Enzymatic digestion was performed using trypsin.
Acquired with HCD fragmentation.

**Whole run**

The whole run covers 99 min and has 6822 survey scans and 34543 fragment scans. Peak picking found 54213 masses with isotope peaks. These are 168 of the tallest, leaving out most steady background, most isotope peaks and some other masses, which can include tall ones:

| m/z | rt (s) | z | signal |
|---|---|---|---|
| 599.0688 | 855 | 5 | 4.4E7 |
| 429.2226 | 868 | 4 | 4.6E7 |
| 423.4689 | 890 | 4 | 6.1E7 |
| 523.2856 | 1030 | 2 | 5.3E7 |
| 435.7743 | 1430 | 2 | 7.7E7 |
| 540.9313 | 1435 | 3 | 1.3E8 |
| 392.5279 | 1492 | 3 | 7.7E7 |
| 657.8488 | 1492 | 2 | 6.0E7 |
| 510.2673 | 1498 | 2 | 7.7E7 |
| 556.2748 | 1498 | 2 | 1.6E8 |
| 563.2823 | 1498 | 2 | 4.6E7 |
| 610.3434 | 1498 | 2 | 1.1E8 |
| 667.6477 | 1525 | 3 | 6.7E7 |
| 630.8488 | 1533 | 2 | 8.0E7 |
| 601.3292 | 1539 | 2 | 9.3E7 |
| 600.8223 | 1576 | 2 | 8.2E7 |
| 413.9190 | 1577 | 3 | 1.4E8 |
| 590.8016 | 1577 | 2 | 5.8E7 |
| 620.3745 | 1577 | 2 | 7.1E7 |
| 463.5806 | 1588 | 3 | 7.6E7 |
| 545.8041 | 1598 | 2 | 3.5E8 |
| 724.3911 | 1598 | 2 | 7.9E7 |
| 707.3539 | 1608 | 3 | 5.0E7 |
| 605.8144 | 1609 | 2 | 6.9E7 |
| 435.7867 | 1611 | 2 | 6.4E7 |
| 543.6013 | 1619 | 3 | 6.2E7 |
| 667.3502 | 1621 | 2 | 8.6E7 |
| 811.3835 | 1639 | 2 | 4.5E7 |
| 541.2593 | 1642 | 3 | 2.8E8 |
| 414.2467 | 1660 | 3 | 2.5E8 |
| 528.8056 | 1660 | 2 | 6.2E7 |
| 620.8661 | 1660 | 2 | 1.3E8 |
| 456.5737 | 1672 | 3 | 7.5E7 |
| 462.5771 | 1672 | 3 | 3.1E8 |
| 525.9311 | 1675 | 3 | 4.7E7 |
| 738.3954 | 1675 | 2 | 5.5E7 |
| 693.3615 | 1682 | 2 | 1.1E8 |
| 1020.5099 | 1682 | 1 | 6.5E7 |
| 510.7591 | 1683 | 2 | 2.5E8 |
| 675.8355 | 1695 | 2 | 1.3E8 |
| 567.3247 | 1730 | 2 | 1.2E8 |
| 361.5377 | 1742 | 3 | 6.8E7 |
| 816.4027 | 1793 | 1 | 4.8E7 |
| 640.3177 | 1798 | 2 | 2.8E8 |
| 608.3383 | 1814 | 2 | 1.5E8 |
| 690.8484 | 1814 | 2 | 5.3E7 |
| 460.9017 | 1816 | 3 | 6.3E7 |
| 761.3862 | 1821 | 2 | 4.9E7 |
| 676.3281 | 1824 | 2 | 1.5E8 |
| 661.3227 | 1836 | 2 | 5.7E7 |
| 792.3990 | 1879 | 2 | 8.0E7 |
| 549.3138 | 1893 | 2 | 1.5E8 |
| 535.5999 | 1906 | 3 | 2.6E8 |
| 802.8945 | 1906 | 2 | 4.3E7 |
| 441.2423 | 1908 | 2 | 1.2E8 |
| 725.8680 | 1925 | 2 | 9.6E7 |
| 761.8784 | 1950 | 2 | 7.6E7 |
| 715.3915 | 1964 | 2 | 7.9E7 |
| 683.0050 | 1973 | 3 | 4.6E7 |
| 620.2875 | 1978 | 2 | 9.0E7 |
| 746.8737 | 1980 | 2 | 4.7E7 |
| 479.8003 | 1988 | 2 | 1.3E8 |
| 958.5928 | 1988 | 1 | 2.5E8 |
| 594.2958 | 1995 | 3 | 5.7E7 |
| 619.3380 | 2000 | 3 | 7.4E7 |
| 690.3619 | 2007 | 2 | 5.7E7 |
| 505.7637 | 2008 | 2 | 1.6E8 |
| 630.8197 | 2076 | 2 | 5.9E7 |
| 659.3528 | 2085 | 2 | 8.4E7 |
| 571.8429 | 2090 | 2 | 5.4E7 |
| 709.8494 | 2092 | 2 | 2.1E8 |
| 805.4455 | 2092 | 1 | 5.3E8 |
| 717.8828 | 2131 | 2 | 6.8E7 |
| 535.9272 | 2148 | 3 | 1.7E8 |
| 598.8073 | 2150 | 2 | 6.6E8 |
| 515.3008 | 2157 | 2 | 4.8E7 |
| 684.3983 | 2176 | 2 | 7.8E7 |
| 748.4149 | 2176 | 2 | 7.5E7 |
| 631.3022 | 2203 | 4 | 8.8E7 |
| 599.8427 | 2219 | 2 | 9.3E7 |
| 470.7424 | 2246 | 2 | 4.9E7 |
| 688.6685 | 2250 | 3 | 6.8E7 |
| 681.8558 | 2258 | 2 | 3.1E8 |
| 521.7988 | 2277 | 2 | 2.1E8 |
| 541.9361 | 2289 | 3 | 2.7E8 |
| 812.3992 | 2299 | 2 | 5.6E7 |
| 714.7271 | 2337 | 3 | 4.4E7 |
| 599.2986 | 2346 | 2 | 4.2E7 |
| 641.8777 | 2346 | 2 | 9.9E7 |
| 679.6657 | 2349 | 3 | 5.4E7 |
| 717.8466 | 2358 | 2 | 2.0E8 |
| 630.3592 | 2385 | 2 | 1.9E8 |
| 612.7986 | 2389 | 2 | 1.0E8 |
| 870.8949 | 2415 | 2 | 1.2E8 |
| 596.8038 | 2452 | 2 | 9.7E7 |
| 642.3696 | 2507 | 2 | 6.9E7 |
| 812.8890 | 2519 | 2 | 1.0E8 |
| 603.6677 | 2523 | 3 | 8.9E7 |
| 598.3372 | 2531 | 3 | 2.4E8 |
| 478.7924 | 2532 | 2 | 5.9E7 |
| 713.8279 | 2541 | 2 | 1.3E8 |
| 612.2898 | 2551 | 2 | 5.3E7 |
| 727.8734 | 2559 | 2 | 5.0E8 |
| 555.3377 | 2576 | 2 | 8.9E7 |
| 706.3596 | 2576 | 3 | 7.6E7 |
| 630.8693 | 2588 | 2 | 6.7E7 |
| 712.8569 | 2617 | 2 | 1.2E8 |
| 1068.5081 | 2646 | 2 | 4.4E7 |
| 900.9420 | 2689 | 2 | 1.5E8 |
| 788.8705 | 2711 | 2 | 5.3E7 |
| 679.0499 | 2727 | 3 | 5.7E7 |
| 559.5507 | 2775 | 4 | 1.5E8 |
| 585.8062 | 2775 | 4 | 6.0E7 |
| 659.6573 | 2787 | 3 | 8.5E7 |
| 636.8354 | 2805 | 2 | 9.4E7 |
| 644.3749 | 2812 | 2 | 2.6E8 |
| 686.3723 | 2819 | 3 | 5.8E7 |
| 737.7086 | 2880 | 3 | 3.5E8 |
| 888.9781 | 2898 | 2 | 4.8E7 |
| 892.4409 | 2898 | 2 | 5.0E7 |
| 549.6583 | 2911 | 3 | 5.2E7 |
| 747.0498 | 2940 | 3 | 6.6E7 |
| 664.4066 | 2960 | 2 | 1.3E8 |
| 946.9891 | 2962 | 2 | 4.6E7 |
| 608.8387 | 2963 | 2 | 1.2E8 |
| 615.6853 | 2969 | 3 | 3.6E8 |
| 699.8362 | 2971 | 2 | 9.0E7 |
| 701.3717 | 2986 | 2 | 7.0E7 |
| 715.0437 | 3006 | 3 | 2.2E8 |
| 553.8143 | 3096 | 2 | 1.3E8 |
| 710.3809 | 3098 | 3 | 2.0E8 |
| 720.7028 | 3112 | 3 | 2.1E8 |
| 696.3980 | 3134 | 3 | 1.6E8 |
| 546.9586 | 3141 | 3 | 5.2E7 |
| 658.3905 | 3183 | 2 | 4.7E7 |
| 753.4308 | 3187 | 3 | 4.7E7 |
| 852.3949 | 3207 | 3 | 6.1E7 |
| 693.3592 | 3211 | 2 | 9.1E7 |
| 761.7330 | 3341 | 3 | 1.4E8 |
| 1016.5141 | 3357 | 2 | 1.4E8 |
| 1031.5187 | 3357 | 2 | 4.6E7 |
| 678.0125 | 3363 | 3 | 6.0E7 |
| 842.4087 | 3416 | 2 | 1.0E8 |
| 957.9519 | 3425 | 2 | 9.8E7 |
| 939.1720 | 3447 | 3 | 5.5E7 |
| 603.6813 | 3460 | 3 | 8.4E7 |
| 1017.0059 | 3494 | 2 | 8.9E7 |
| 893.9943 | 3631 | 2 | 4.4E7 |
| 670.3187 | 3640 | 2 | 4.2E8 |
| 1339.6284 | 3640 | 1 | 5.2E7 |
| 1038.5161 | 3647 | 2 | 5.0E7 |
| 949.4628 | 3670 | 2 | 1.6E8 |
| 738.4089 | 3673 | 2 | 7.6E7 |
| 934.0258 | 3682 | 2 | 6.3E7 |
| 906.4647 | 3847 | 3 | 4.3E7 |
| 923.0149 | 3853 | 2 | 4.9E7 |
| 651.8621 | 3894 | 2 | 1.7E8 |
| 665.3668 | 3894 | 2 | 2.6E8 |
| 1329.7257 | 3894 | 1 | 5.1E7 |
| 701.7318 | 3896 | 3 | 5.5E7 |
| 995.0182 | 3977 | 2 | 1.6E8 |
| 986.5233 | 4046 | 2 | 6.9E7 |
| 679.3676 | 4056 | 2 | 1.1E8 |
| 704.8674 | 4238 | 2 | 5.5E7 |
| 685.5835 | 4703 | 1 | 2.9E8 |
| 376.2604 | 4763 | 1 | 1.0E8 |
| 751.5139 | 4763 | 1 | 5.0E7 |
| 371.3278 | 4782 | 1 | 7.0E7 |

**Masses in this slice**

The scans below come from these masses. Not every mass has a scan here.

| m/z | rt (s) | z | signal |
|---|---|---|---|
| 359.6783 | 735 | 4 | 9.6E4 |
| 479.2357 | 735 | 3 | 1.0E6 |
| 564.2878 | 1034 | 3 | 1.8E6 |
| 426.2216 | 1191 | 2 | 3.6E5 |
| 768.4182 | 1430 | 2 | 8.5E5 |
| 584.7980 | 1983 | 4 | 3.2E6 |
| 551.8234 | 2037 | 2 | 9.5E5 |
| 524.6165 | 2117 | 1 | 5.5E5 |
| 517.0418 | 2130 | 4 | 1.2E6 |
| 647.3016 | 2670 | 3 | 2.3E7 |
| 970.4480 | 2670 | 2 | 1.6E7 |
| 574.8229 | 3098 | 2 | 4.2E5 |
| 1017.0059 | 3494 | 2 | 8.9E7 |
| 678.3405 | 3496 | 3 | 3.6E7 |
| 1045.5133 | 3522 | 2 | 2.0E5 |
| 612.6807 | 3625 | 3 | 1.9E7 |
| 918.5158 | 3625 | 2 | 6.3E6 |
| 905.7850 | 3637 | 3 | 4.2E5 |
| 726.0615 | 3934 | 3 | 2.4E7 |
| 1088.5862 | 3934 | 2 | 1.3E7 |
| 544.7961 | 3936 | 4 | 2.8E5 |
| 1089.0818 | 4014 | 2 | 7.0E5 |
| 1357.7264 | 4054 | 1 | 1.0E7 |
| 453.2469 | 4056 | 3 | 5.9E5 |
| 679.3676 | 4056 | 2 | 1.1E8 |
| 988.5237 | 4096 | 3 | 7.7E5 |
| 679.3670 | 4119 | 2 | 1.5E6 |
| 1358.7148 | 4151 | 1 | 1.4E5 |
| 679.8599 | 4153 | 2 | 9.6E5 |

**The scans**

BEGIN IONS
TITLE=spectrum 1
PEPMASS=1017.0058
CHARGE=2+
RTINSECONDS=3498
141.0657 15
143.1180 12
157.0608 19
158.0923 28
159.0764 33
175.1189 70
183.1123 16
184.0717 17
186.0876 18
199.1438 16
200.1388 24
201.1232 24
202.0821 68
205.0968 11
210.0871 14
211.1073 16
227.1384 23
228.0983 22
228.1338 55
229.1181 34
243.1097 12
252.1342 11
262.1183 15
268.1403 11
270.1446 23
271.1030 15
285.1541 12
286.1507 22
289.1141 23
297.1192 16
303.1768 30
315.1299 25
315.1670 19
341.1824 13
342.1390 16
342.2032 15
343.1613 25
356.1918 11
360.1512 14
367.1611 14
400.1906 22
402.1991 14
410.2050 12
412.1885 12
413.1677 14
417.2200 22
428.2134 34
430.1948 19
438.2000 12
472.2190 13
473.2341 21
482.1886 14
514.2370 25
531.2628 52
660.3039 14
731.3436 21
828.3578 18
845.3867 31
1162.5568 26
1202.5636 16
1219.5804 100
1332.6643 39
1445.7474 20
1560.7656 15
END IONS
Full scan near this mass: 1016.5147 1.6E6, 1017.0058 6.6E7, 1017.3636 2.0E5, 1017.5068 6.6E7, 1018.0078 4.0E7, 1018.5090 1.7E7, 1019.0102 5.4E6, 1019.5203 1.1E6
Call: ASSNLDLLGFGINAENNQR
Confidence: confident
Peaks accounted for: 141.0657 [b2-H2O+], 158.0923 [y1-NH3+], 159.0764 [b2+], 175.1189 [y1+], 184.0717 [int(SN-H2O)], 186.0876 [int(NA)], 200.1388 [int(NL-CO)], 201.1232 [int(LD-CO)], 202.0821 [int(SN)], 205.0968 [int(GF)], 228.0983 [b3-H2O+], 228.1338 [int(NL)], 229.1181 [int(LD)], 243.1097 [int(NQ)], 262.1183 [int(GFG)], 271.1030 [int(SSN-H2O)], 285.1541 [int(GIN)], 286.1507 [y2-NH3+], 289.1141 [int(SSN)], 297.1192 [int(NAE-H2O)], 303.1768 [y2+], 315.1299 [int(NAE)], 315.1670 [int(SNL)], 342.1390 [b4-H2O+], 342.2032 [int(LDL)], 343.1613 [int(NLD)], 356.1918 [int(GINA)], 360.1512 [b4+], 400.1906 [y3-NH3+], 402.1991 [int(SSNL)], 417.2200 [y3+], 428.2134 [int(INAE)], 430.1948 [int(SNLD)], 473.2341 [b5+], 514.2370 [y4-NH3+], 531.2628 [y4+], 660.3039 [y5+], 731.3436 [y6+], 828.3578 [y7-NH3+], 845.3867 [y7+], 1162.5568 [y10+], 1202.5636 [y11-NH3+], 1219.5804 [y11+], 1332.6643 [y12+], 1445.7474 [y13+], 1560.7656 [y14+]

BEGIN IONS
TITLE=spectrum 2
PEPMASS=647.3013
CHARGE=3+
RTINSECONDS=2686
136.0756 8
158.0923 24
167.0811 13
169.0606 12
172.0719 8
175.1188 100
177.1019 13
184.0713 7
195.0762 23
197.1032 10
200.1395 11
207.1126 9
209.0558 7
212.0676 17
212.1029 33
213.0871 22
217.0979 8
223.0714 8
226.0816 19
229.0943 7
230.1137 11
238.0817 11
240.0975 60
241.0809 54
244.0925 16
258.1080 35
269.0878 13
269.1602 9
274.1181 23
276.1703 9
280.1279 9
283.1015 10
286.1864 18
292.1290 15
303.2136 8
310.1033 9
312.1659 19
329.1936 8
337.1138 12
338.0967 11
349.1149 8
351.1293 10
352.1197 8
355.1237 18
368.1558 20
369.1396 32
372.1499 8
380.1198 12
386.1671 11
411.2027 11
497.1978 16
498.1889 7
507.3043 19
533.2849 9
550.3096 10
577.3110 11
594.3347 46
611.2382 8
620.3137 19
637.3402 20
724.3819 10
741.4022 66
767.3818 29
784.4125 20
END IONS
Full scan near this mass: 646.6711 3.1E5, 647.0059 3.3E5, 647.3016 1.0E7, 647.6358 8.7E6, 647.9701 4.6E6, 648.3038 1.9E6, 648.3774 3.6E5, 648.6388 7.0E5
Call: no confident match

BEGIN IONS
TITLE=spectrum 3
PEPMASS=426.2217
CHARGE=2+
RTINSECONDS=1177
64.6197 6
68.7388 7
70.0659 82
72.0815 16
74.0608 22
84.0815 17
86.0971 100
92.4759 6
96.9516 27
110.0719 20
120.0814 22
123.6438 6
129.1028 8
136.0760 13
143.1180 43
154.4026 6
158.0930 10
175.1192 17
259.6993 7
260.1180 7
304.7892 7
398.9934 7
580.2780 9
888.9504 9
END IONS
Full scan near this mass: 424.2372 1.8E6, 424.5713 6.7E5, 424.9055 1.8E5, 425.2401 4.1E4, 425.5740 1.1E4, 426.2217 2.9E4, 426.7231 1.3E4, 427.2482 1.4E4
Call: no peptide assigned

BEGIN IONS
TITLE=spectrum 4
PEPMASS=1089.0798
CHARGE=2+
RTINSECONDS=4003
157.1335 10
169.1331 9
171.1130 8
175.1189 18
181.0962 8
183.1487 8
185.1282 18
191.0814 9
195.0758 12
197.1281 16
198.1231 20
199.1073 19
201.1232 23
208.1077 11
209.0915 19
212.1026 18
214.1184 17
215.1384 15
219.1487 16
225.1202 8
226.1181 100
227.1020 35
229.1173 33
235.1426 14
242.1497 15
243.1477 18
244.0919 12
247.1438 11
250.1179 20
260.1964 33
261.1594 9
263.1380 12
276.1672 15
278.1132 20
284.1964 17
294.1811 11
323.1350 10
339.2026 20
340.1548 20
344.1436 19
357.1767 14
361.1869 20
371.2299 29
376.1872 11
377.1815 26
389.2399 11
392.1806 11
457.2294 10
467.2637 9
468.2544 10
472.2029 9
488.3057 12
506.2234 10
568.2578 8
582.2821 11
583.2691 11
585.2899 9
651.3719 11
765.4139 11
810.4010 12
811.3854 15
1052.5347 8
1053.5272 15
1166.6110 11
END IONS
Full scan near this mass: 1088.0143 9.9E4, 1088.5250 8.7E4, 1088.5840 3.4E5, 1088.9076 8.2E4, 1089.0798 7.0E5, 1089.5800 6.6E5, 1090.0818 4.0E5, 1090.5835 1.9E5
Call: KNPQLQ(deam)DLDIFVNYVEIK
Confidence: likely
Not ruled out: KNPQ(deam)LQDLDIFVNYVEIK (unlikely)
Same sequence; the site is what is uncertain.
Peaks accounted for, taking the likeliest candidate: 226.1181 [b2-NH3+], 243.1477 [b2+], 260.1964 [y2+], 339.2026 [int(PQL)], 344.1436 [int(DLD)], 361.1869 [int(FVN)], 371.2299 [y3-H2O+], 376.1872 [int(DIF)], 377.1815 [int(VNY)], 389.2399 [y3+], 392.1806 [int(YVE)], 457.2294 [int(DLDI)], 468.2544 [b4+], 488.3057 [y4+], 506.2234 [int(NYVE)], 583.2691 [int(PQLQ(deam)D)], 651.3719 [y5+], 765.4139 [y6+], 1053.5272 [b9+], 1166.6110 [b10+]

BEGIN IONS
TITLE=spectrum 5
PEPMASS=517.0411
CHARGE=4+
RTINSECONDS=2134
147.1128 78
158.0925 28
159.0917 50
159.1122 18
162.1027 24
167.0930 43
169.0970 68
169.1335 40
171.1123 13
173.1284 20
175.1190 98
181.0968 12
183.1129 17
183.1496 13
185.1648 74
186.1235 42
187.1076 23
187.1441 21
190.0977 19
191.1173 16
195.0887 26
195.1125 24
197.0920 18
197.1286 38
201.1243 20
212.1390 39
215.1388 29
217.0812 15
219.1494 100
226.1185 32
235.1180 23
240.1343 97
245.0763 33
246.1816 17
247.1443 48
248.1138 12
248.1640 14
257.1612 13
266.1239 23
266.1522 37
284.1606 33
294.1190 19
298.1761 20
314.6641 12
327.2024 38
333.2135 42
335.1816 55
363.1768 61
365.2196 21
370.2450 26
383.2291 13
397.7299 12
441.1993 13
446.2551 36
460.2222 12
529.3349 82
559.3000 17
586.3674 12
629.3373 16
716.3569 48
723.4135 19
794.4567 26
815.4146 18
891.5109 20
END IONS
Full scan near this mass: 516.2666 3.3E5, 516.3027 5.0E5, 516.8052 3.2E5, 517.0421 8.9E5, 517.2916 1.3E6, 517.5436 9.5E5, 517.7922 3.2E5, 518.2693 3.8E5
Call: (cam)-AKLSSGDVFVIPAGHPVSVK
Confidence: possible
Not ruled out: AK(cam)LSSGDVFVIPAGHPVSVK (unlikely)
Same sequence; the site is what is uncertain.
Peaks accounted for, taking the likeliest candidate: 147.1128 [y1+], 226.1185 [int(PAG)], 240.1343 [b2-NH3+], 246.1816 [y2+], 257.1612 [b2+], 266.1239 [int(AGH)], 266.1522 [int(PVS-H2O)], 284.1606 [int(PVS)], 333.2135 [y3+], 363.1768 [int(PAGH)], 370.2450 [b3+], 383.2291 [int(PVSV)], 397.7299 [y8++], 446.2551 [y9++], 529.3349 [y5+], 559.3000 [int(PAGHPV)], 716.3569 [b7+], 723.4135 [y7+], 794.4567 [y8+], 891.5109 [y9+]

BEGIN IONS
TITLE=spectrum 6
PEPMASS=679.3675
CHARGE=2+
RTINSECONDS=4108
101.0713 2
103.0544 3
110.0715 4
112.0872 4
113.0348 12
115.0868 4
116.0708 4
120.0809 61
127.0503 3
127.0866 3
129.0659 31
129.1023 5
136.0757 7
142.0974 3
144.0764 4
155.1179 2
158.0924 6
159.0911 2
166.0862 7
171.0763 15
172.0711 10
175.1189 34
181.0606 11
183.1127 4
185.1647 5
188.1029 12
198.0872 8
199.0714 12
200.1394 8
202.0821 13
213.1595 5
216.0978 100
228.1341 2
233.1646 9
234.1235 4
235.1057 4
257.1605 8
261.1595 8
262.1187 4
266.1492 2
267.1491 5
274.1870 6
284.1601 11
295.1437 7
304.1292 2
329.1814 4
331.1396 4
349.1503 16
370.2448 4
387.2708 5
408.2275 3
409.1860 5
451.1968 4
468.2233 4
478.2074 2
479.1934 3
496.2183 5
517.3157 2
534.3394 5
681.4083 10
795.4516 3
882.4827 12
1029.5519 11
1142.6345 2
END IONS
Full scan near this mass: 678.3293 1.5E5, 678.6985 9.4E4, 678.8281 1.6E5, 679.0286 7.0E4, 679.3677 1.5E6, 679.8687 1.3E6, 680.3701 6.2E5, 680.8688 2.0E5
Call: TNIFSNFFLVR
Confidence: confident
Peaks accounted for: 112.0872 [imm. R-NH3], 120.0809 [imm. F], 158.0924 [y1-NH3+], 175.1189 [y1+], 185.1647 [int(LV-CO)], 188.1029 [a2+], 198.0872 [b2-H2O+], 199.0714 [b2-NH3+], 200.1394 [int(NI-CO)], 202.0821 [int(SN)], 213.1595 [int(LV)], 216.0978 [b2+], 228.1341 [int(NI)], 233.1646 [int(IF-CO)], 234.1235 [int(NF-CO)], 235.1057 [int(FS)], 257.1605 [y2-NH3+], 261.1595 [int(IF)], 262.1187 [int(NF)], 267.1491 [int(FF-CO)], 274.1870 [y2+], 295.1437 [int(FF)], 329.1814 [b3+], 331.1396 [int(FSN-H2O)], 349.1503 [int(FSN)], 370.2448 [y3-NH3+], 387.2708 [y3+], 408.2275 [int(FFL)], 409.1860 [int(NFF)], 496.2183 [int(FSNF)], 517.3157 [y4-NH3+], 534.3394 [y4+], 681.4083 [y5+], 795.4516 [y6+], 882.4827 [y7+], 1029.5519 [y8+], 1142.6345 [y9+]

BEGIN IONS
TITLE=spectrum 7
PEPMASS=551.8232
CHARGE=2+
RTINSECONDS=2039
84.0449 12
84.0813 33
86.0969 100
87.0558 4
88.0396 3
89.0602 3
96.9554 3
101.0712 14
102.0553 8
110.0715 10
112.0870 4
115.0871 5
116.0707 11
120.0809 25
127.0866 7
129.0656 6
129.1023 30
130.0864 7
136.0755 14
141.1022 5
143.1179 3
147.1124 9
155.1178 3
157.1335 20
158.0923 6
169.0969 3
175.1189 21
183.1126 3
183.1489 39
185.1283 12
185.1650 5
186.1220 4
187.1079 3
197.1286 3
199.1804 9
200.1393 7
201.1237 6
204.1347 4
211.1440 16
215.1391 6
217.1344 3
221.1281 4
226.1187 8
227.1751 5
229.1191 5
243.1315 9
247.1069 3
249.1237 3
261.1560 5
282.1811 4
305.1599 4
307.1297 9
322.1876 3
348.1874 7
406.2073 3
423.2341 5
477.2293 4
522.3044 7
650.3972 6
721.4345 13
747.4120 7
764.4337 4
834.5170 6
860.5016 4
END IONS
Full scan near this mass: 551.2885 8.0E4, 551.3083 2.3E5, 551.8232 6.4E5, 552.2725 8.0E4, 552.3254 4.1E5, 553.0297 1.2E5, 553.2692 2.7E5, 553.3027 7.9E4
Call: no confident match

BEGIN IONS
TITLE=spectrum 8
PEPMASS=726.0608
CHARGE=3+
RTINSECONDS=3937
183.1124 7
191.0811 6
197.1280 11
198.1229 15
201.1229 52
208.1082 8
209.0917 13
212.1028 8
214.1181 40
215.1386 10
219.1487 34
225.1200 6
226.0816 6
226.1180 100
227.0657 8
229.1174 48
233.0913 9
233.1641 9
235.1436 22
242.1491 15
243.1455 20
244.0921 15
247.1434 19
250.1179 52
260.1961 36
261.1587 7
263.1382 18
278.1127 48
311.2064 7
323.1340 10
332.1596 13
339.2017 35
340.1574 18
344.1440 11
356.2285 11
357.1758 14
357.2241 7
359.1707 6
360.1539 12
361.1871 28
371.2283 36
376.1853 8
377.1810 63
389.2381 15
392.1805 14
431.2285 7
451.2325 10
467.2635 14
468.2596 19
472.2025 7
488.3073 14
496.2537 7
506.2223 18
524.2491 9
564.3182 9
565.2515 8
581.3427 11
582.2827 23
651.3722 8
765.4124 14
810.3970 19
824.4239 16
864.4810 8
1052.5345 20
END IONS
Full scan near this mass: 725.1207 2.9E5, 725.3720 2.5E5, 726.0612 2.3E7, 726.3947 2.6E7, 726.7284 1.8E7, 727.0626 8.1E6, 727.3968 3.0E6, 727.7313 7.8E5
Call: KNPQLQDLDIFVNYVEIK
Confidence: confident
Peaks accounted for: 226.1180 [b2-NH3+], 243.1455 [b2+], 260.1961 [y2+], 339.2017 [int(PQL)], 344.1440 [int(DLD)], 357.1758 [int(LQD)], 361.1871 [int(FVN)], 371.2283 [y3-H2O+], 376.1853 [int(DIF)], 377.1810 [int(VNY)], 389.2381 [y3+], 392.1805 [int(YVE)], 451.2325 [b4-NH3+], 467.2635 [int(PQLQ)], 468.2596 [b4+], 472.2025 [int(QDLD)], 488.3073 [y4+], 506.2223 [int(NYVE)], 524.2491 [int(FVNY)], 564.3182 [b5-NH3+], 581.3427 [b5+], 582.2827 [int(PQLQD)], 651.3722 [y5+], 765.4124 [y6+], 824.4239 [b7+], 864.4810 [y7+], 1052.5345 [b9+]

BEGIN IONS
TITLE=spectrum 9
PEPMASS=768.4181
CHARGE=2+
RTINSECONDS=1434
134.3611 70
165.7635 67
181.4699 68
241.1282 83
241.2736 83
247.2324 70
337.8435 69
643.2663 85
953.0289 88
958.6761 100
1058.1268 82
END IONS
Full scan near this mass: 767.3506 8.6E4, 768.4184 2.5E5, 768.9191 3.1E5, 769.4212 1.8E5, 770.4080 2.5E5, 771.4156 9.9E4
Call: no peptide assigned

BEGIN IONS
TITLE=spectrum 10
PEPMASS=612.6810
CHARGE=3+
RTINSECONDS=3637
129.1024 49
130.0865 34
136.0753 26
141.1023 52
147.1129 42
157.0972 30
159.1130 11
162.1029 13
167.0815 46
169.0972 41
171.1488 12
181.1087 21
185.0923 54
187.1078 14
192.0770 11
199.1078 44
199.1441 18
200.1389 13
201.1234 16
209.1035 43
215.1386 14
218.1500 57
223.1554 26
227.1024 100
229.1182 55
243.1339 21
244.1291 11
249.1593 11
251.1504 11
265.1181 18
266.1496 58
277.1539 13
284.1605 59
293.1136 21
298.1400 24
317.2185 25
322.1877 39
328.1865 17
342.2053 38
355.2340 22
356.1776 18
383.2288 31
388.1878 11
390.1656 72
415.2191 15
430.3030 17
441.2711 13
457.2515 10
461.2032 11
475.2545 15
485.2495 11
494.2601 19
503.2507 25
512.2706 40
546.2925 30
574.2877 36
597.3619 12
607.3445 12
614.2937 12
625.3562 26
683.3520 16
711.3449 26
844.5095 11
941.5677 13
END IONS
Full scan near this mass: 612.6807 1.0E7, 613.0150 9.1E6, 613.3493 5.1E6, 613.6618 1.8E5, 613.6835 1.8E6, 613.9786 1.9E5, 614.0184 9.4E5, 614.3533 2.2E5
Call: APEYLAHIPSVVELVAK
Confidence: confident
Peaks accounted for: 129.1024 [y1-H2O+], 130.0865 [y1-NH3+], 136.0753 [imm. Y], 141.1023 [a2+], 147.1129 [y1+], 159.1130 [y3++], 169.0972 [b2+], 200.1389 [y2-H2O+], 201.1234 [y2-NH3+], 218.1500 [y2+], 266.1496 [int(PSV-H2O)], 284.1605 [int(PSV)], 298.1400 [b3+], 317.2185 [y3+], 322.1877 [int(LAH)], 328.1865 [int(VVE)], 342.2053 [int(VEL)], 383.2288 [int(PSVV)], 390.1656 [int(PEY)], 415.2191 [int(SVVE)], 430.3030 [y4+], 441.2711 [int(VVEL)], 461.2032 [b4+], 485.2495 [int(YLAH)], 503.2507 [int(PEYL)], 512.2706 [int(PSVVE)], 546.2925 [a5+], 574.2877 [b5+], 625.3562 [int(PSVVEL)], 711.3449 [int(PEYLAH)], 844.5095 [y8+], 941.5677 [y9+]

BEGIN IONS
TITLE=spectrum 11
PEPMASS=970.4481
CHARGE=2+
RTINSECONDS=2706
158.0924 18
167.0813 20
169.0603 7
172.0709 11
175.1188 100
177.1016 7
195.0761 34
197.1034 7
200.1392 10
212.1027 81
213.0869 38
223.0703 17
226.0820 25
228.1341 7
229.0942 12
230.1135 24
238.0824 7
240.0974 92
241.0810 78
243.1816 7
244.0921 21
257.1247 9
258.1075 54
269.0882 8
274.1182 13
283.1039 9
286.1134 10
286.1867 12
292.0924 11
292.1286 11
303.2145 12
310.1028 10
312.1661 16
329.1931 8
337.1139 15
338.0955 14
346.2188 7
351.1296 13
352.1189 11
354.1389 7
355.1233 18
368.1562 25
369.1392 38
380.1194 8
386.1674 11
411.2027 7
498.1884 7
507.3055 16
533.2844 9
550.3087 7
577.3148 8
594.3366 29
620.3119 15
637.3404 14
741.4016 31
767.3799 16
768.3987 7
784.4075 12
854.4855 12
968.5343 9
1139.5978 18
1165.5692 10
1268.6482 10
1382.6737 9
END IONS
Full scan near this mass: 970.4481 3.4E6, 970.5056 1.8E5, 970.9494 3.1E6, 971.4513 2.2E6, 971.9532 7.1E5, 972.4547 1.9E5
Call: no confident match

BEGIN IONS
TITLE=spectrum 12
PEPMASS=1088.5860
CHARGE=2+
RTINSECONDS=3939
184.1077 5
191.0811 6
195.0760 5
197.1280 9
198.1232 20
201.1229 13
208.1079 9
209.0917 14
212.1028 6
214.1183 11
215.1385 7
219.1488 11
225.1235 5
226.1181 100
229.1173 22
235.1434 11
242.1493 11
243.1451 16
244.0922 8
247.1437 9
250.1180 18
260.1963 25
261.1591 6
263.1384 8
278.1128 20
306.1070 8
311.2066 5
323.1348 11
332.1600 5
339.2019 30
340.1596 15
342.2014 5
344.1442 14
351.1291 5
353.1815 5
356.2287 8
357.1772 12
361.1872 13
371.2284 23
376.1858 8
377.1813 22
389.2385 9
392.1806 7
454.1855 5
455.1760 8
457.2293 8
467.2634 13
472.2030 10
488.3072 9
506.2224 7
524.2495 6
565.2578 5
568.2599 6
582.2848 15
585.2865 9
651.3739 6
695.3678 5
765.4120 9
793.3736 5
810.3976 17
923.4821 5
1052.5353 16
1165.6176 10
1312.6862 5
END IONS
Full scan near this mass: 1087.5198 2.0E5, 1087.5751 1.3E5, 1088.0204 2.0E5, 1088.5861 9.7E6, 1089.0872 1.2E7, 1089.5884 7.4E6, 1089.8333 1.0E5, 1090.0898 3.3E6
Same neutral mass as scan 8, at another charge and at about the same time. Shared peaks include that scan's b2+, b9+, y2+, y3+, y4+, y5+ and y6+.
Call: KNPQLQDLDIFVNYVEIK
Confidence: confident
Peaks accounted for: 226.1181 [b2-NH3+], 243.1451 [b2+], 260.1963 [y2+], 339.2019 [int(PQL)], 340.1596 [int(NPQ)], 342.2014 [int(LDI)], 344.1442 [int(DLD)], 357.1772 [int(LQD)], 361.1872 [int(FVN)], 371.2284 [y3-H2O+], 376.1858 [int(DIF)], 377.1813 [int(VNY)], 389.2385 [y3+], 392.1806 [int(YVE)], 457.2293 [int(DLDI)], 467.2634 [int(PQLQ)], 472.2030 [int(QDLD)], 488.3072 [y4+], 506.2224 [int(NYVE)], 524.2495 [int(FVNY)], 582.2848 [int(PQLQD)], 651.3739 [y5+], 695.3678 [int(PQLQDL)], 765.4120 [y6+], 1052.5353 [b9+], 1165.6176 [b10+], 1312.6862 [b11+]

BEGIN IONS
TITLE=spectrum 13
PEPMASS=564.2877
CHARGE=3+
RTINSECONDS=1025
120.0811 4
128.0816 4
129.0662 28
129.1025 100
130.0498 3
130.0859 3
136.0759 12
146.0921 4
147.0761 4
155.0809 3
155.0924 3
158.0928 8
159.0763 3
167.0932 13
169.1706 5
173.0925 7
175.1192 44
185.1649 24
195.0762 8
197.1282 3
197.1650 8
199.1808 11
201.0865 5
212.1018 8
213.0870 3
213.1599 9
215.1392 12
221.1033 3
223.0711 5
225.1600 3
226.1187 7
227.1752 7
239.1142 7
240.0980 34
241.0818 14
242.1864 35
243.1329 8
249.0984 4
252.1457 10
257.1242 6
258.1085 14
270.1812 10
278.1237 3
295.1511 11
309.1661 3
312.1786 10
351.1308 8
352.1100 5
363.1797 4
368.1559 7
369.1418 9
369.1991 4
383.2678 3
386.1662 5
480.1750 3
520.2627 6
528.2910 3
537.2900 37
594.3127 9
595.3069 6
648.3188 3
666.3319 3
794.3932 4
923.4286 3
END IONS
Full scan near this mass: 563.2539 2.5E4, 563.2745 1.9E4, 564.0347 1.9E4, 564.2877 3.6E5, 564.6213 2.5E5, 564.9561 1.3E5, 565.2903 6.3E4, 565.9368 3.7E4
Call: (cam)-VLLEQQEQEPQHR
Confidence: likely
Peaks accounted for: 129.1025 [a1+], 158.0928 [y1-NH3+], 175.1192 [y1+], 199.1808 [int(LL-CO)], 215.1392 [int(LE-CO)], 226.1187 [int(PQ)], 227.1752 [int(LL)], 240.0980 [int(EQ-H2O)], 242.1864 [a2+], 243.1329 [int(LE)], 257.1242 [int(QQ)], 258.1085 [int(EQ)], 270.1812 [b2+], 295.1511 [y2-NH3+], 312.1786 [y2+], 363.1797 [int(PQH)], 368.1559 [int(EQQ-H2O)], 383.2678 [b3+], 386.1662 [int(EQQ)], 520.2627 [y4-NH3+], 537.2900 [y4+], 648.3188 [y5-H2O+], 666.3319 [y5+], 794.3932 [y6+], 923.4286 [y7+]

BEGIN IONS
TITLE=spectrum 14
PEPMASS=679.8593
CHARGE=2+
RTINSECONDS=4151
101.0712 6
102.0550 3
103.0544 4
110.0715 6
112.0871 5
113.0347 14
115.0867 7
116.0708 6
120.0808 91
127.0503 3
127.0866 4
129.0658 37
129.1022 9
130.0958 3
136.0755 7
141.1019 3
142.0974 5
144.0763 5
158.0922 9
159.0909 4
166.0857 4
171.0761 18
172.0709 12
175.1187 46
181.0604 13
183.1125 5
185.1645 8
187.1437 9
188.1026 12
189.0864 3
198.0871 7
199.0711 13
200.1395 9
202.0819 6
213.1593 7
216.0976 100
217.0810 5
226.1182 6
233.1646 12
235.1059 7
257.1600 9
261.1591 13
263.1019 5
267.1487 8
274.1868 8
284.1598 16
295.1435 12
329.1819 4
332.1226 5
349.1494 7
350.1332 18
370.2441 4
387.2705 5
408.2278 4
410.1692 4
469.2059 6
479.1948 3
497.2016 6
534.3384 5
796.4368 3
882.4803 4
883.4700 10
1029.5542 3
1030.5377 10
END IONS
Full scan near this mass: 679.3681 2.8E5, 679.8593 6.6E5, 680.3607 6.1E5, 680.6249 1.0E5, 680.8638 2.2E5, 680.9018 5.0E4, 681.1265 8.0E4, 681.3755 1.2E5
Compared with scan 6, the neutral mass is about 0.98 Da heavier. Recurring here: that scan's b2+, b3+, y1+, y2+, y3+ and y4+. Shifted by that mass: scan 6's y6+ to 796.4368, y7+ to 883.4700, y8+ to 1030.5377.
Call: TNIFSN(deam)FFLVR
Confidence: confident
Peaks accounted for: 112.0871 [imm. R-NH3], 120.0808 [imm. F], 158.0922 [y1-NH3+], 175.1187 [y1+], 185.1645 [int(LV-CO)], 188.1026 [a2+], 198.0871 [b2-H2O+], 199.0711 [b2-NH3+], 213.1593 [int(LV)], 216.0976 [b2+], 233.1646 [int(IF-CO)], 235.1059 [int(FS)], 257.1600 [y2-NH3+], 261.1591 [int(IF)], 263.1019 [int(N(deam)F)], 267.1487 [int(FF-CO)], 274.1868 [y2+], 295.1435 [int(FF)], 329.1819 [b3+], 332.1226 [int(FSN(deam)-H2O)], 350.1332 [int(FSN(deam))], 370.2441 [y3-NH3+], 387.2705 [y3+], 408.2278 [int(FFL)], 410.1692 [int(N(deam)FF)], 497.2016 [int(FSN(deam)F)], 534.3384 [y4+], 796.4368 [y6+], 883.4700 [y7+], 1030.5377 [y8+]

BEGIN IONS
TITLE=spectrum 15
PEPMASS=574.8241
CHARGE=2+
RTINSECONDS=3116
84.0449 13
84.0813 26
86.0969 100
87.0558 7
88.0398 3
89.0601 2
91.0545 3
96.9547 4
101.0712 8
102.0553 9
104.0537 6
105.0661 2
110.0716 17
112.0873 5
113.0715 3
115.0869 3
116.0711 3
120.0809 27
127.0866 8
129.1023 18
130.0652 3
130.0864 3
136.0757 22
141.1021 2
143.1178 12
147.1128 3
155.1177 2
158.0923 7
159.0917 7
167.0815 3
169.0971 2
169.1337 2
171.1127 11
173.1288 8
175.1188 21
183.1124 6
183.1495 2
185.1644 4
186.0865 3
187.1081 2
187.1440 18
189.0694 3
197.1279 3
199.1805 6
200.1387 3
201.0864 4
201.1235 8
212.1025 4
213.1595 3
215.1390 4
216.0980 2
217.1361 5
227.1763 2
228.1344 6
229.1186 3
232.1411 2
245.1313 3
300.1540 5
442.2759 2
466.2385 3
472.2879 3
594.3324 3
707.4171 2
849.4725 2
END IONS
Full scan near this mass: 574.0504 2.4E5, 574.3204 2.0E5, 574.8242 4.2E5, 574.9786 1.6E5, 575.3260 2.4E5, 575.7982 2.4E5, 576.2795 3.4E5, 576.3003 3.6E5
Call: unknown

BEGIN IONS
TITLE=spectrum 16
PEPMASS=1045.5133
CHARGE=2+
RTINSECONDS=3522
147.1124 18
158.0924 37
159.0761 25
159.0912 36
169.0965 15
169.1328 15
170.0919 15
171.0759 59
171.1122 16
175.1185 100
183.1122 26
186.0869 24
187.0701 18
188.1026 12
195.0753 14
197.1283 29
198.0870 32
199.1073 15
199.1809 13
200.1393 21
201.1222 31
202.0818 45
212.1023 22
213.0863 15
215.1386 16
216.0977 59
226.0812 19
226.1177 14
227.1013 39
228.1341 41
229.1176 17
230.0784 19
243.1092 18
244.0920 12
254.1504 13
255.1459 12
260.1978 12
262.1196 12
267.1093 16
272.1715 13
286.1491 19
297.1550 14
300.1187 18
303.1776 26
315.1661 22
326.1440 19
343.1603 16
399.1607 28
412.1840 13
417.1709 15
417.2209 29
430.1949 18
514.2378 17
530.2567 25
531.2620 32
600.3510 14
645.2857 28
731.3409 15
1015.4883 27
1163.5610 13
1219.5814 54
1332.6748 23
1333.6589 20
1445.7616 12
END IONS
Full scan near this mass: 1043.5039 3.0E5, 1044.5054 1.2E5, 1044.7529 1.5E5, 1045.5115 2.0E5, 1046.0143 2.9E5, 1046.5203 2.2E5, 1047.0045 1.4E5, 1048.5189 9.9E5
Compared with scan 1, the neutral mass is about 57.01 Da heavier. The peaks in common include that scan's y1+, y2+, y3+, y4+, y6+, y11+, y12+ and y13+. Shifted by that mass: scan 1's b2+ to 216.0977, b4+ to 417.1709, b5+ to 530.2567.
Call: (cam)-ASSNLDLLGFGINAENNQR
Confidence: likely
Peaks accounted for: 158.0924 [y1-NH3+], 175.1185 [y1+], 188.1026 [a2+], 198.0870 [b2-H2O+], 216.0977 [b2+], 262.1196 [int(GFG)], 286.1491 [y2-NH3+], 297.1550 [int(SNL-H2O)], 303.1776 [y2+], 315.1661 [int(SNL)], 343.1603 [int(NLD)], 399.1607 [b4-H2O+], 417.1709 [b4+], 417.2209 [y3+], 430.1949 [int(SNLD)], 514.2378 [y4-NH3+], 530.2567 [b5+], 531.2620 [y4+], 645.2857 [b6+], 731.3409 [y6+], 1015.4883 [y9+], 1219.5814 [y11+], 1332.6748 [y12+], 1445.7616 [y13+]

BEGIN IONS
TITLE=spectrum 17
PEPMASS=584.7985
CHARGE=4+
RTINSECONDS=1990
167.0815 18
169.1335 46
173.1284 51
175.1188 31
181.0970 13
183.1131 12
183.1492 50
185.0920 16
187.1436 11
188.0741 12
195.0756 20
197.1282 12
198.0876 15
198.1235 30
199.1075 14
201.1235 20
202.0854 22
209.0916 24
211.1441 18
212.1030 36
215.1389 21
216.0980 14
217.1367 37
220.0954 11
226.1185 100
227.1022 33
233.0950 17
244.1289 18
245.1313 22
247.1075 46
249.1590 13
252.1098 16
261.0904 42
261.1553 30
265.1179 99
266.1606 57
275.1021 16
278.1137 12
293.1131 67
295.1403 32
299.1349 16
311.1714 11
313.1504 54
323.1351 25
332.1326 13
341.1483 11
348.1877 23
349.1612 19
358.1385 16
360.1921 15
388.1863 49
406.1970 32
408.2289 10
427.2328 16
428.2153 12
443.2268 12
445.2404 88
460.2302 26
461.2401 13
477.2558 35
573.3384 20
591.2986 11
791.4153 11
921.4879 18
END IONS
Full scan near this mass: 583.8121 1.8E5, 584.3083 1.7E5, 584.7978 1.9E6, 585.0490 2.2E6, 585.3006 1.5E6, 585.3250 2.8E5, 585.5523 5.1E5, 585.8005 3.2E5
Call: EYLMEPLPQSINPNHKPSNK
Confidence: probable
Peaks accounted for: 244.1289 [y2-NH3+], 261.1553 [y2+], 265.1179 [a2+], 275.1021 [b2-H2O+], 293.1131 [b2+], 295.1403 [int(PQS-H2O)], 299.1349 [int(PSN)], 313.1504 [int(PQS)], 348.1877 [y3+], 349.1612 [int(PNH)], 388.1863 [b3-H2O+], 406.1970 [b3+], 427.2328 [y4-H2O+], 428.2153 [y4-NH3+], 443.2268 [int(QSIN)], 445.2404 [y4+], 477.2558 [int(PNHK)], 573.3384 [y5+], 921.4879 [y8+]

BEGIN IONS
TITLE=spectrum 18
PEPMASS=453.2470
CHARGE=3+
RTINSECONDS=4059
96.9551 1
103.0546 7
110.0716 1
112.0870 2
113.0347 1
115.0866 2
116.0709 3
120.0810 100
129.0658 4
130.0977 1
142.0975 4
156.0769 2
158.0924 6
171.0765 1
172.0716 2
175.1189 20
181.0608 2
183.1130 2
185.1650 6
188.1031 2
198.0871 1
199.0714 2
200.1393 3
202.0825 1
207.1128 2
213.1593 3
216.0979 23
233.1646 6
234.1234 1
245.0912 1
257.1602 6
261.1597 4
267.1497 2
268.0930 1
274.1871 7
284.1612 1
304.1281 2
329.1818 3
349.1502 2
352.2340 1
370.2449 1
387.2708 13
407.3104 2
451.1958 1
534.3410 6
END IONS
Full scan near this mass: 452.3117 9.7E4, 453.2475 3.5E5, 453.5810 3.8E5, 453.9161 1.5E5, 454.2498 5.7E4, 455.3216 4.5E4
Same neutral mass as scan 6, at another charge. Recurring here: scan 6's b2+, b3+, y1+, y2+, y3+ and y4+.
Call: TNIFSNFFLVR
Confidence: confident
Peaks accounted for: 112.0870 [imm. R-NH3], 120.0810 [imm. F], 158.0924 [y1-NH3+], 175.1189 [y1+], 185.1650 [int(LV-CO)], 188.1031 [a2+], 198.0871 [b2-H2O+], 199.0714 [b2-NH3+], 202.0825 [int(SN)], 213.1593 [int(LV)], 216.0979 [b2+], 233.1646 [int(IF-CO)], 257.1602 [y2-NH3+], 261.1597 [int(IF)], 274.1871 [y2+], 329.1818 [b3+], 349.1502 [int(FSN)], 370.2449 [y3-NH3+], 387.2708 [y3+], 534.3410 [y4+]

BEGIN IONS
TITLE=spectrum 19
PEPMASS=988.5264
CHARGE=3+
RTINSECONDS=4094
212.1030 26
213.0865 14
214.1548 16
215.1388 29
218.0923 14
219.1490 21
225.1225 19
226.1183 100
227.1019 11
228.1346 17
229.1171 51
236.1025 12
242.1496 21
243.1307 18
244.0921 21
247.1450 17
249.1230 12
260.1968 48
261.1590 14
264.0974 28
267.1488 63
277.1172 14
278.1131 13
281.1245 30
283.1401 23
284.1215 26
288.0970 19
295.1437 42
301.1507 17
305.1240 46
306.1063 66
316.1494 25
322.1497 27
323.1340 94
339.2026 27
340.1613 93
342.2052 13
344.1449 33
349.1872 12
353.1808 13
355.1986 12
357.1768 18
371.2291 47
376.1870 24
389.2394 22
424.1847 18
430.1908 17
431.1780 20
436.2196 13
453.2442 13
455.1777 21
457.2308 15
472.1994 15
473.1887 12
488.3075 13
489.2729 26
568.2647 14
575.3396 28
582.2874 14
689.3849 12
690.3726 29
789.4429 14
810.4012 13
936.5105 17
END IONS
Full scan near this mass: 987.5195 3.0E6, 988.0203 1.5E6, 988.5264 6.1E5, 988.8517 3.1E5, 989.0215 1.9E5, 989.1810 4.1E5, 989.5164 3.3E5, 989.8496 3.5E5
Call: FFEITPEKNPQLQDLNIFVNSVEIK picked at isotope +1
Confidence: possible
Not ruled out: FFEITPEKNPQLQDLDIFVNSVEIK (unlikely); FFEITPEKNPQLQDLNIFVN(deam)SVEIK (unlikely)
Peaks accounted for, taking the likeliest candidate: 260.1968 [y2+], 267.1488 [a2+], 295.1437 [b2+], 371.2291 [y3-H2O+], 389.2394 [y3+], 424.1847 [b3+], 488.3075 [y4+], 575.3396 [y5+], 689.3849 [y6+]

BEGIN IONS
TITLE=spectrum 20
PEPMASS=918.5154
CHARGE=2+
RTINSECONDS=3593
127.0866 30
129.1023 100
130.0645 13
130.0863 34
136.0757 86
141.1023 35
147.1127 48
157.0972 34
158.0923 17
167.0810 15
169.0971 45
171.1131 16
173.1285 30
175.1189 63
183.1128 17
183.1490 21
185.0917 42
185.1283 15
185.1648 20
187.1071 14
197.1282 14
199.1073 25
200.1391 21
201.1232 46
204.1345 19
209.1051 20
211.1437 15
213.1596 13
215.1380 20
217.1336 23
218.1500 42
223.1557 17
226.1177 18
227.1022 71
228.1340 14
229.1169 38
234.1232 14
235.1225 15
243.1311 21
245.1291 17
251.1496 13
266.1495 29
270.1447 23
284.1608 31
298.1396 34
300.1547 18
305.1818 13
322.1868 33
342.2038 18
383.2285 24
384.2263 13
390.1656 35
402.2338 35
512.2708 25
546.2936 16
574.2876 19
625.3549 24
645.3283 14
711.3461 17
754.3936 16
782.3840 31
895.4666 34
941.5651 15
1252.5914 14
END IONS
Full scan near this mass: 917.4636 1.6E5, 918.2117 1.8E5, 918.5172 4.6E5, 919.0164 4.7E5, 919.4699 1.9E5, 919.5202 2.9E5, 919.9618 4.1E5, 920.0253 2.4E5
The same neutral mass as scan 10, in a different charge state. Recurring here: that scan's b2+, b3+, b5+, y1+, y2+ and y9+.
Call: APEYLAHIPSVVELVAK
Confidence: confident
Peaks accounted for: 129.1023 [y1-H2O+], 130.0863 [y1-NH3+], 136.0757 [imm. Y], 141.1023 [a2+], 147.1127 [y1+], 169.0971 [b2+], 200.1391 [y2-H2O+], 201.1232 [y2-NH3+], 218.1500 [y2+], 266.1495 [int(PSV-H2O)], 270.1447 [a3+], 284.1608 [int(PSV)], 298.1396 [b3+], 322.1868 [int(LAH)], 342.2038 [int(VEL)], 383.2285 [int(PSVV)], 390.1656 [int(PEY)], 512.2708 [int(PSVVE)], 546.2936 [a5+], 574.2876 [b5+], 625.3549 [int(PSVVEL)], 645.3283 [b6+], 711.3461 [int(PEYLAH)], 782.3840 [b7+], 895.4666 [b8+], 941.5651 [y9+]

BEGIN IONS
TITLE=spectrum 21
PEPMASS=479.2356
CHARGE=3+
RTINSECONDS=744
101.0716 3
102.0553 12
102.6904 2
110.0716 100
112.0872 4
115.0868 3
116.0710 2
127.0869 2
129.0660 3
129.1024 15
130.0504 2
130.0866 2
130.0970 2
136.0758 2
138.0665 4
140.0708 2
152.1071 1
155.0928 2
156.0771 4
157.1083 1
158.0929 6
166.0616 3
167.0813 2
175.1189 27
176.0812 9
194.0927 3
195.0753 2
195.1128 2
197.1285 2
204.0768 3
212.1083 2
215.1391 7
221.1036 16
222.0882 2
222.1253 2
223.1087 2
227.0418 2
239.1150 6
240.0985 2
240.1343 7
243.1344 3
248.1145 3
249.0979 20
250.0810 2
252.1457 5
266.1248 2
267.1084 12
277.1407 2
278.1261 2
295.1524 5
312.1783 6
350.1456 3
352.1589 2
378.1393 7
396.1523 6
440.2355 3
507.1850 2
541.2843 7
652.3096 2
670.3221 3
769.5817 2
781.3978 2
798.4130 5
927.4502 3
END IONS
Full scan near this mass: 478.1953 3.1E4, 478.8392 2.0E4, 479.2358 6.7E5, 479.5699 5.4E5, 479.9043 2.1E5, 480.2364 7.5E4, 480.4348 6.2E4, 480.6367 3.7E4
Call: LEEHEKETQHR
Confidence: confident
Peaks accounted for: 101.0716 [imm. Q], 102.0553 [imm. E], 110.0716 [imm. H], 112.0872 [imm. R-NH3], 157.1083 [y1-H2O+], 158.0929 [y1-NH3+], 175.1189 [y1+], 212.1083 [y3-NH3++], 215.1391 [a2+], 239.1150 [int(EH-CO)], 243.1344 [b2+], 249.0979 [int(EH-H2O)], 266.1248 [int(QH)], 267.1084 [int(EH)], 295.1524 [y2-NH3+], 312.1783 [y2+], 378.1393 [int(EEH-H2O)], 396.1523 [int(EEH)], 440.2355 [y3+], 541.2843 [y4+], 652.3096 [y5-H2O+], 670.3221 [y5+], 781.3978 [y6-NH3+], 798.4130 [y6+], 927.4502 [y7+]

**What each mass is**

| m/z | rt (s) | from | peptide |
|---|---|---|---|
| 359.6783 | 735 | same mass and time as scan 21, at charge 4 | LEEHEKETQHR |
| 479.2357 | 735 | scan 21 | LEEHEKETQHR |
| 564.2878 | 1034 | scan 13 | (cam)-VLLEQQEQEPQHR (uncertain) |
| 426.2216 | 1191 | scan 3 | unknown |
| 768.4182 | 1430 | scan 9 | unknown |
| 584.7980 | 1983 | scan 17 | EYLMEPLPQSINPNHKPSNK |
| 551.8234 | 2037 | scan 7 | unknown |
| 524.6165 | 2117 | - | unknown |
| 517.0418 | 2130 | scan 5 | (cam)-AKLSSGDVFVIPAGHPVSVK (uncertain) |
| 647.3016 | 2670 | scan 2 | unknown |
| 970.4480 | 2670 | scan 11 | unknown |
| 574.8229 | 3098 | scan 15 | unknown |
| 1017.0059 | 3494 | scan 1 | ASSNLDLLGFGINAENNQR |
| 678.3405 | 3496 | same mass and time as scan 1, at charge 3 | ASSNLDLLGFGINAENNQR |
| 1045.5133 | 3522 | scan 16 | (cam)-ASSNLDLLGFGINAENNQR (uncertain) |
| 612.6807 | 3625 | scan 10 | APEYLAHIPSVVELVAK |
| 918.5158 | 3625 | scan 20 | APEYLAHIPSVVELVAK |
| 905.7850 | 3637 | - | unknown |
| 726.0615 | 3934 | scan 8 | KNPQLQDLDIFVNYVEIK |
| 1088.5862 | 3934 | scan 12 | KNPQLQDLDIFVNYVEIK |
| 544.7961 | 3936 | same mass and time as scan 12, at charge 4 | KNPQLQDLDIFVNYVEIK |
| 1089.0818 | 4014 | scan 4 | KNPQLQ(deam)DLDIFVNYVEIK (site uncertain) |
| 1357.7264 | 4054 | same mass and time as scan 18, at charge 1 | TNIFSNFFLVR |
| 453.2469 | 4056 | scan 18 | TNIFSNFFLVR |
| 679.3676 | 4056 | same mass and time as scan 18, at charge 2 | TNIFSNFFLVR |
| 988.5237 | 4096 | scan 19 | FFEITPEKNPQLQDLNIFVNSVEIK picked at isotope +1 (only a guess) |
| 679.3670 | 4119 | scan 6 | TNIFSNFFLVR |
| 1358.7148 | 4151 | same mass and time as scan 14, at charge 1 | TNIFSN(deam)FFLVR |
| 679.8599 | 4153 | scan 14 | TNIFSN(deam)FFLVR |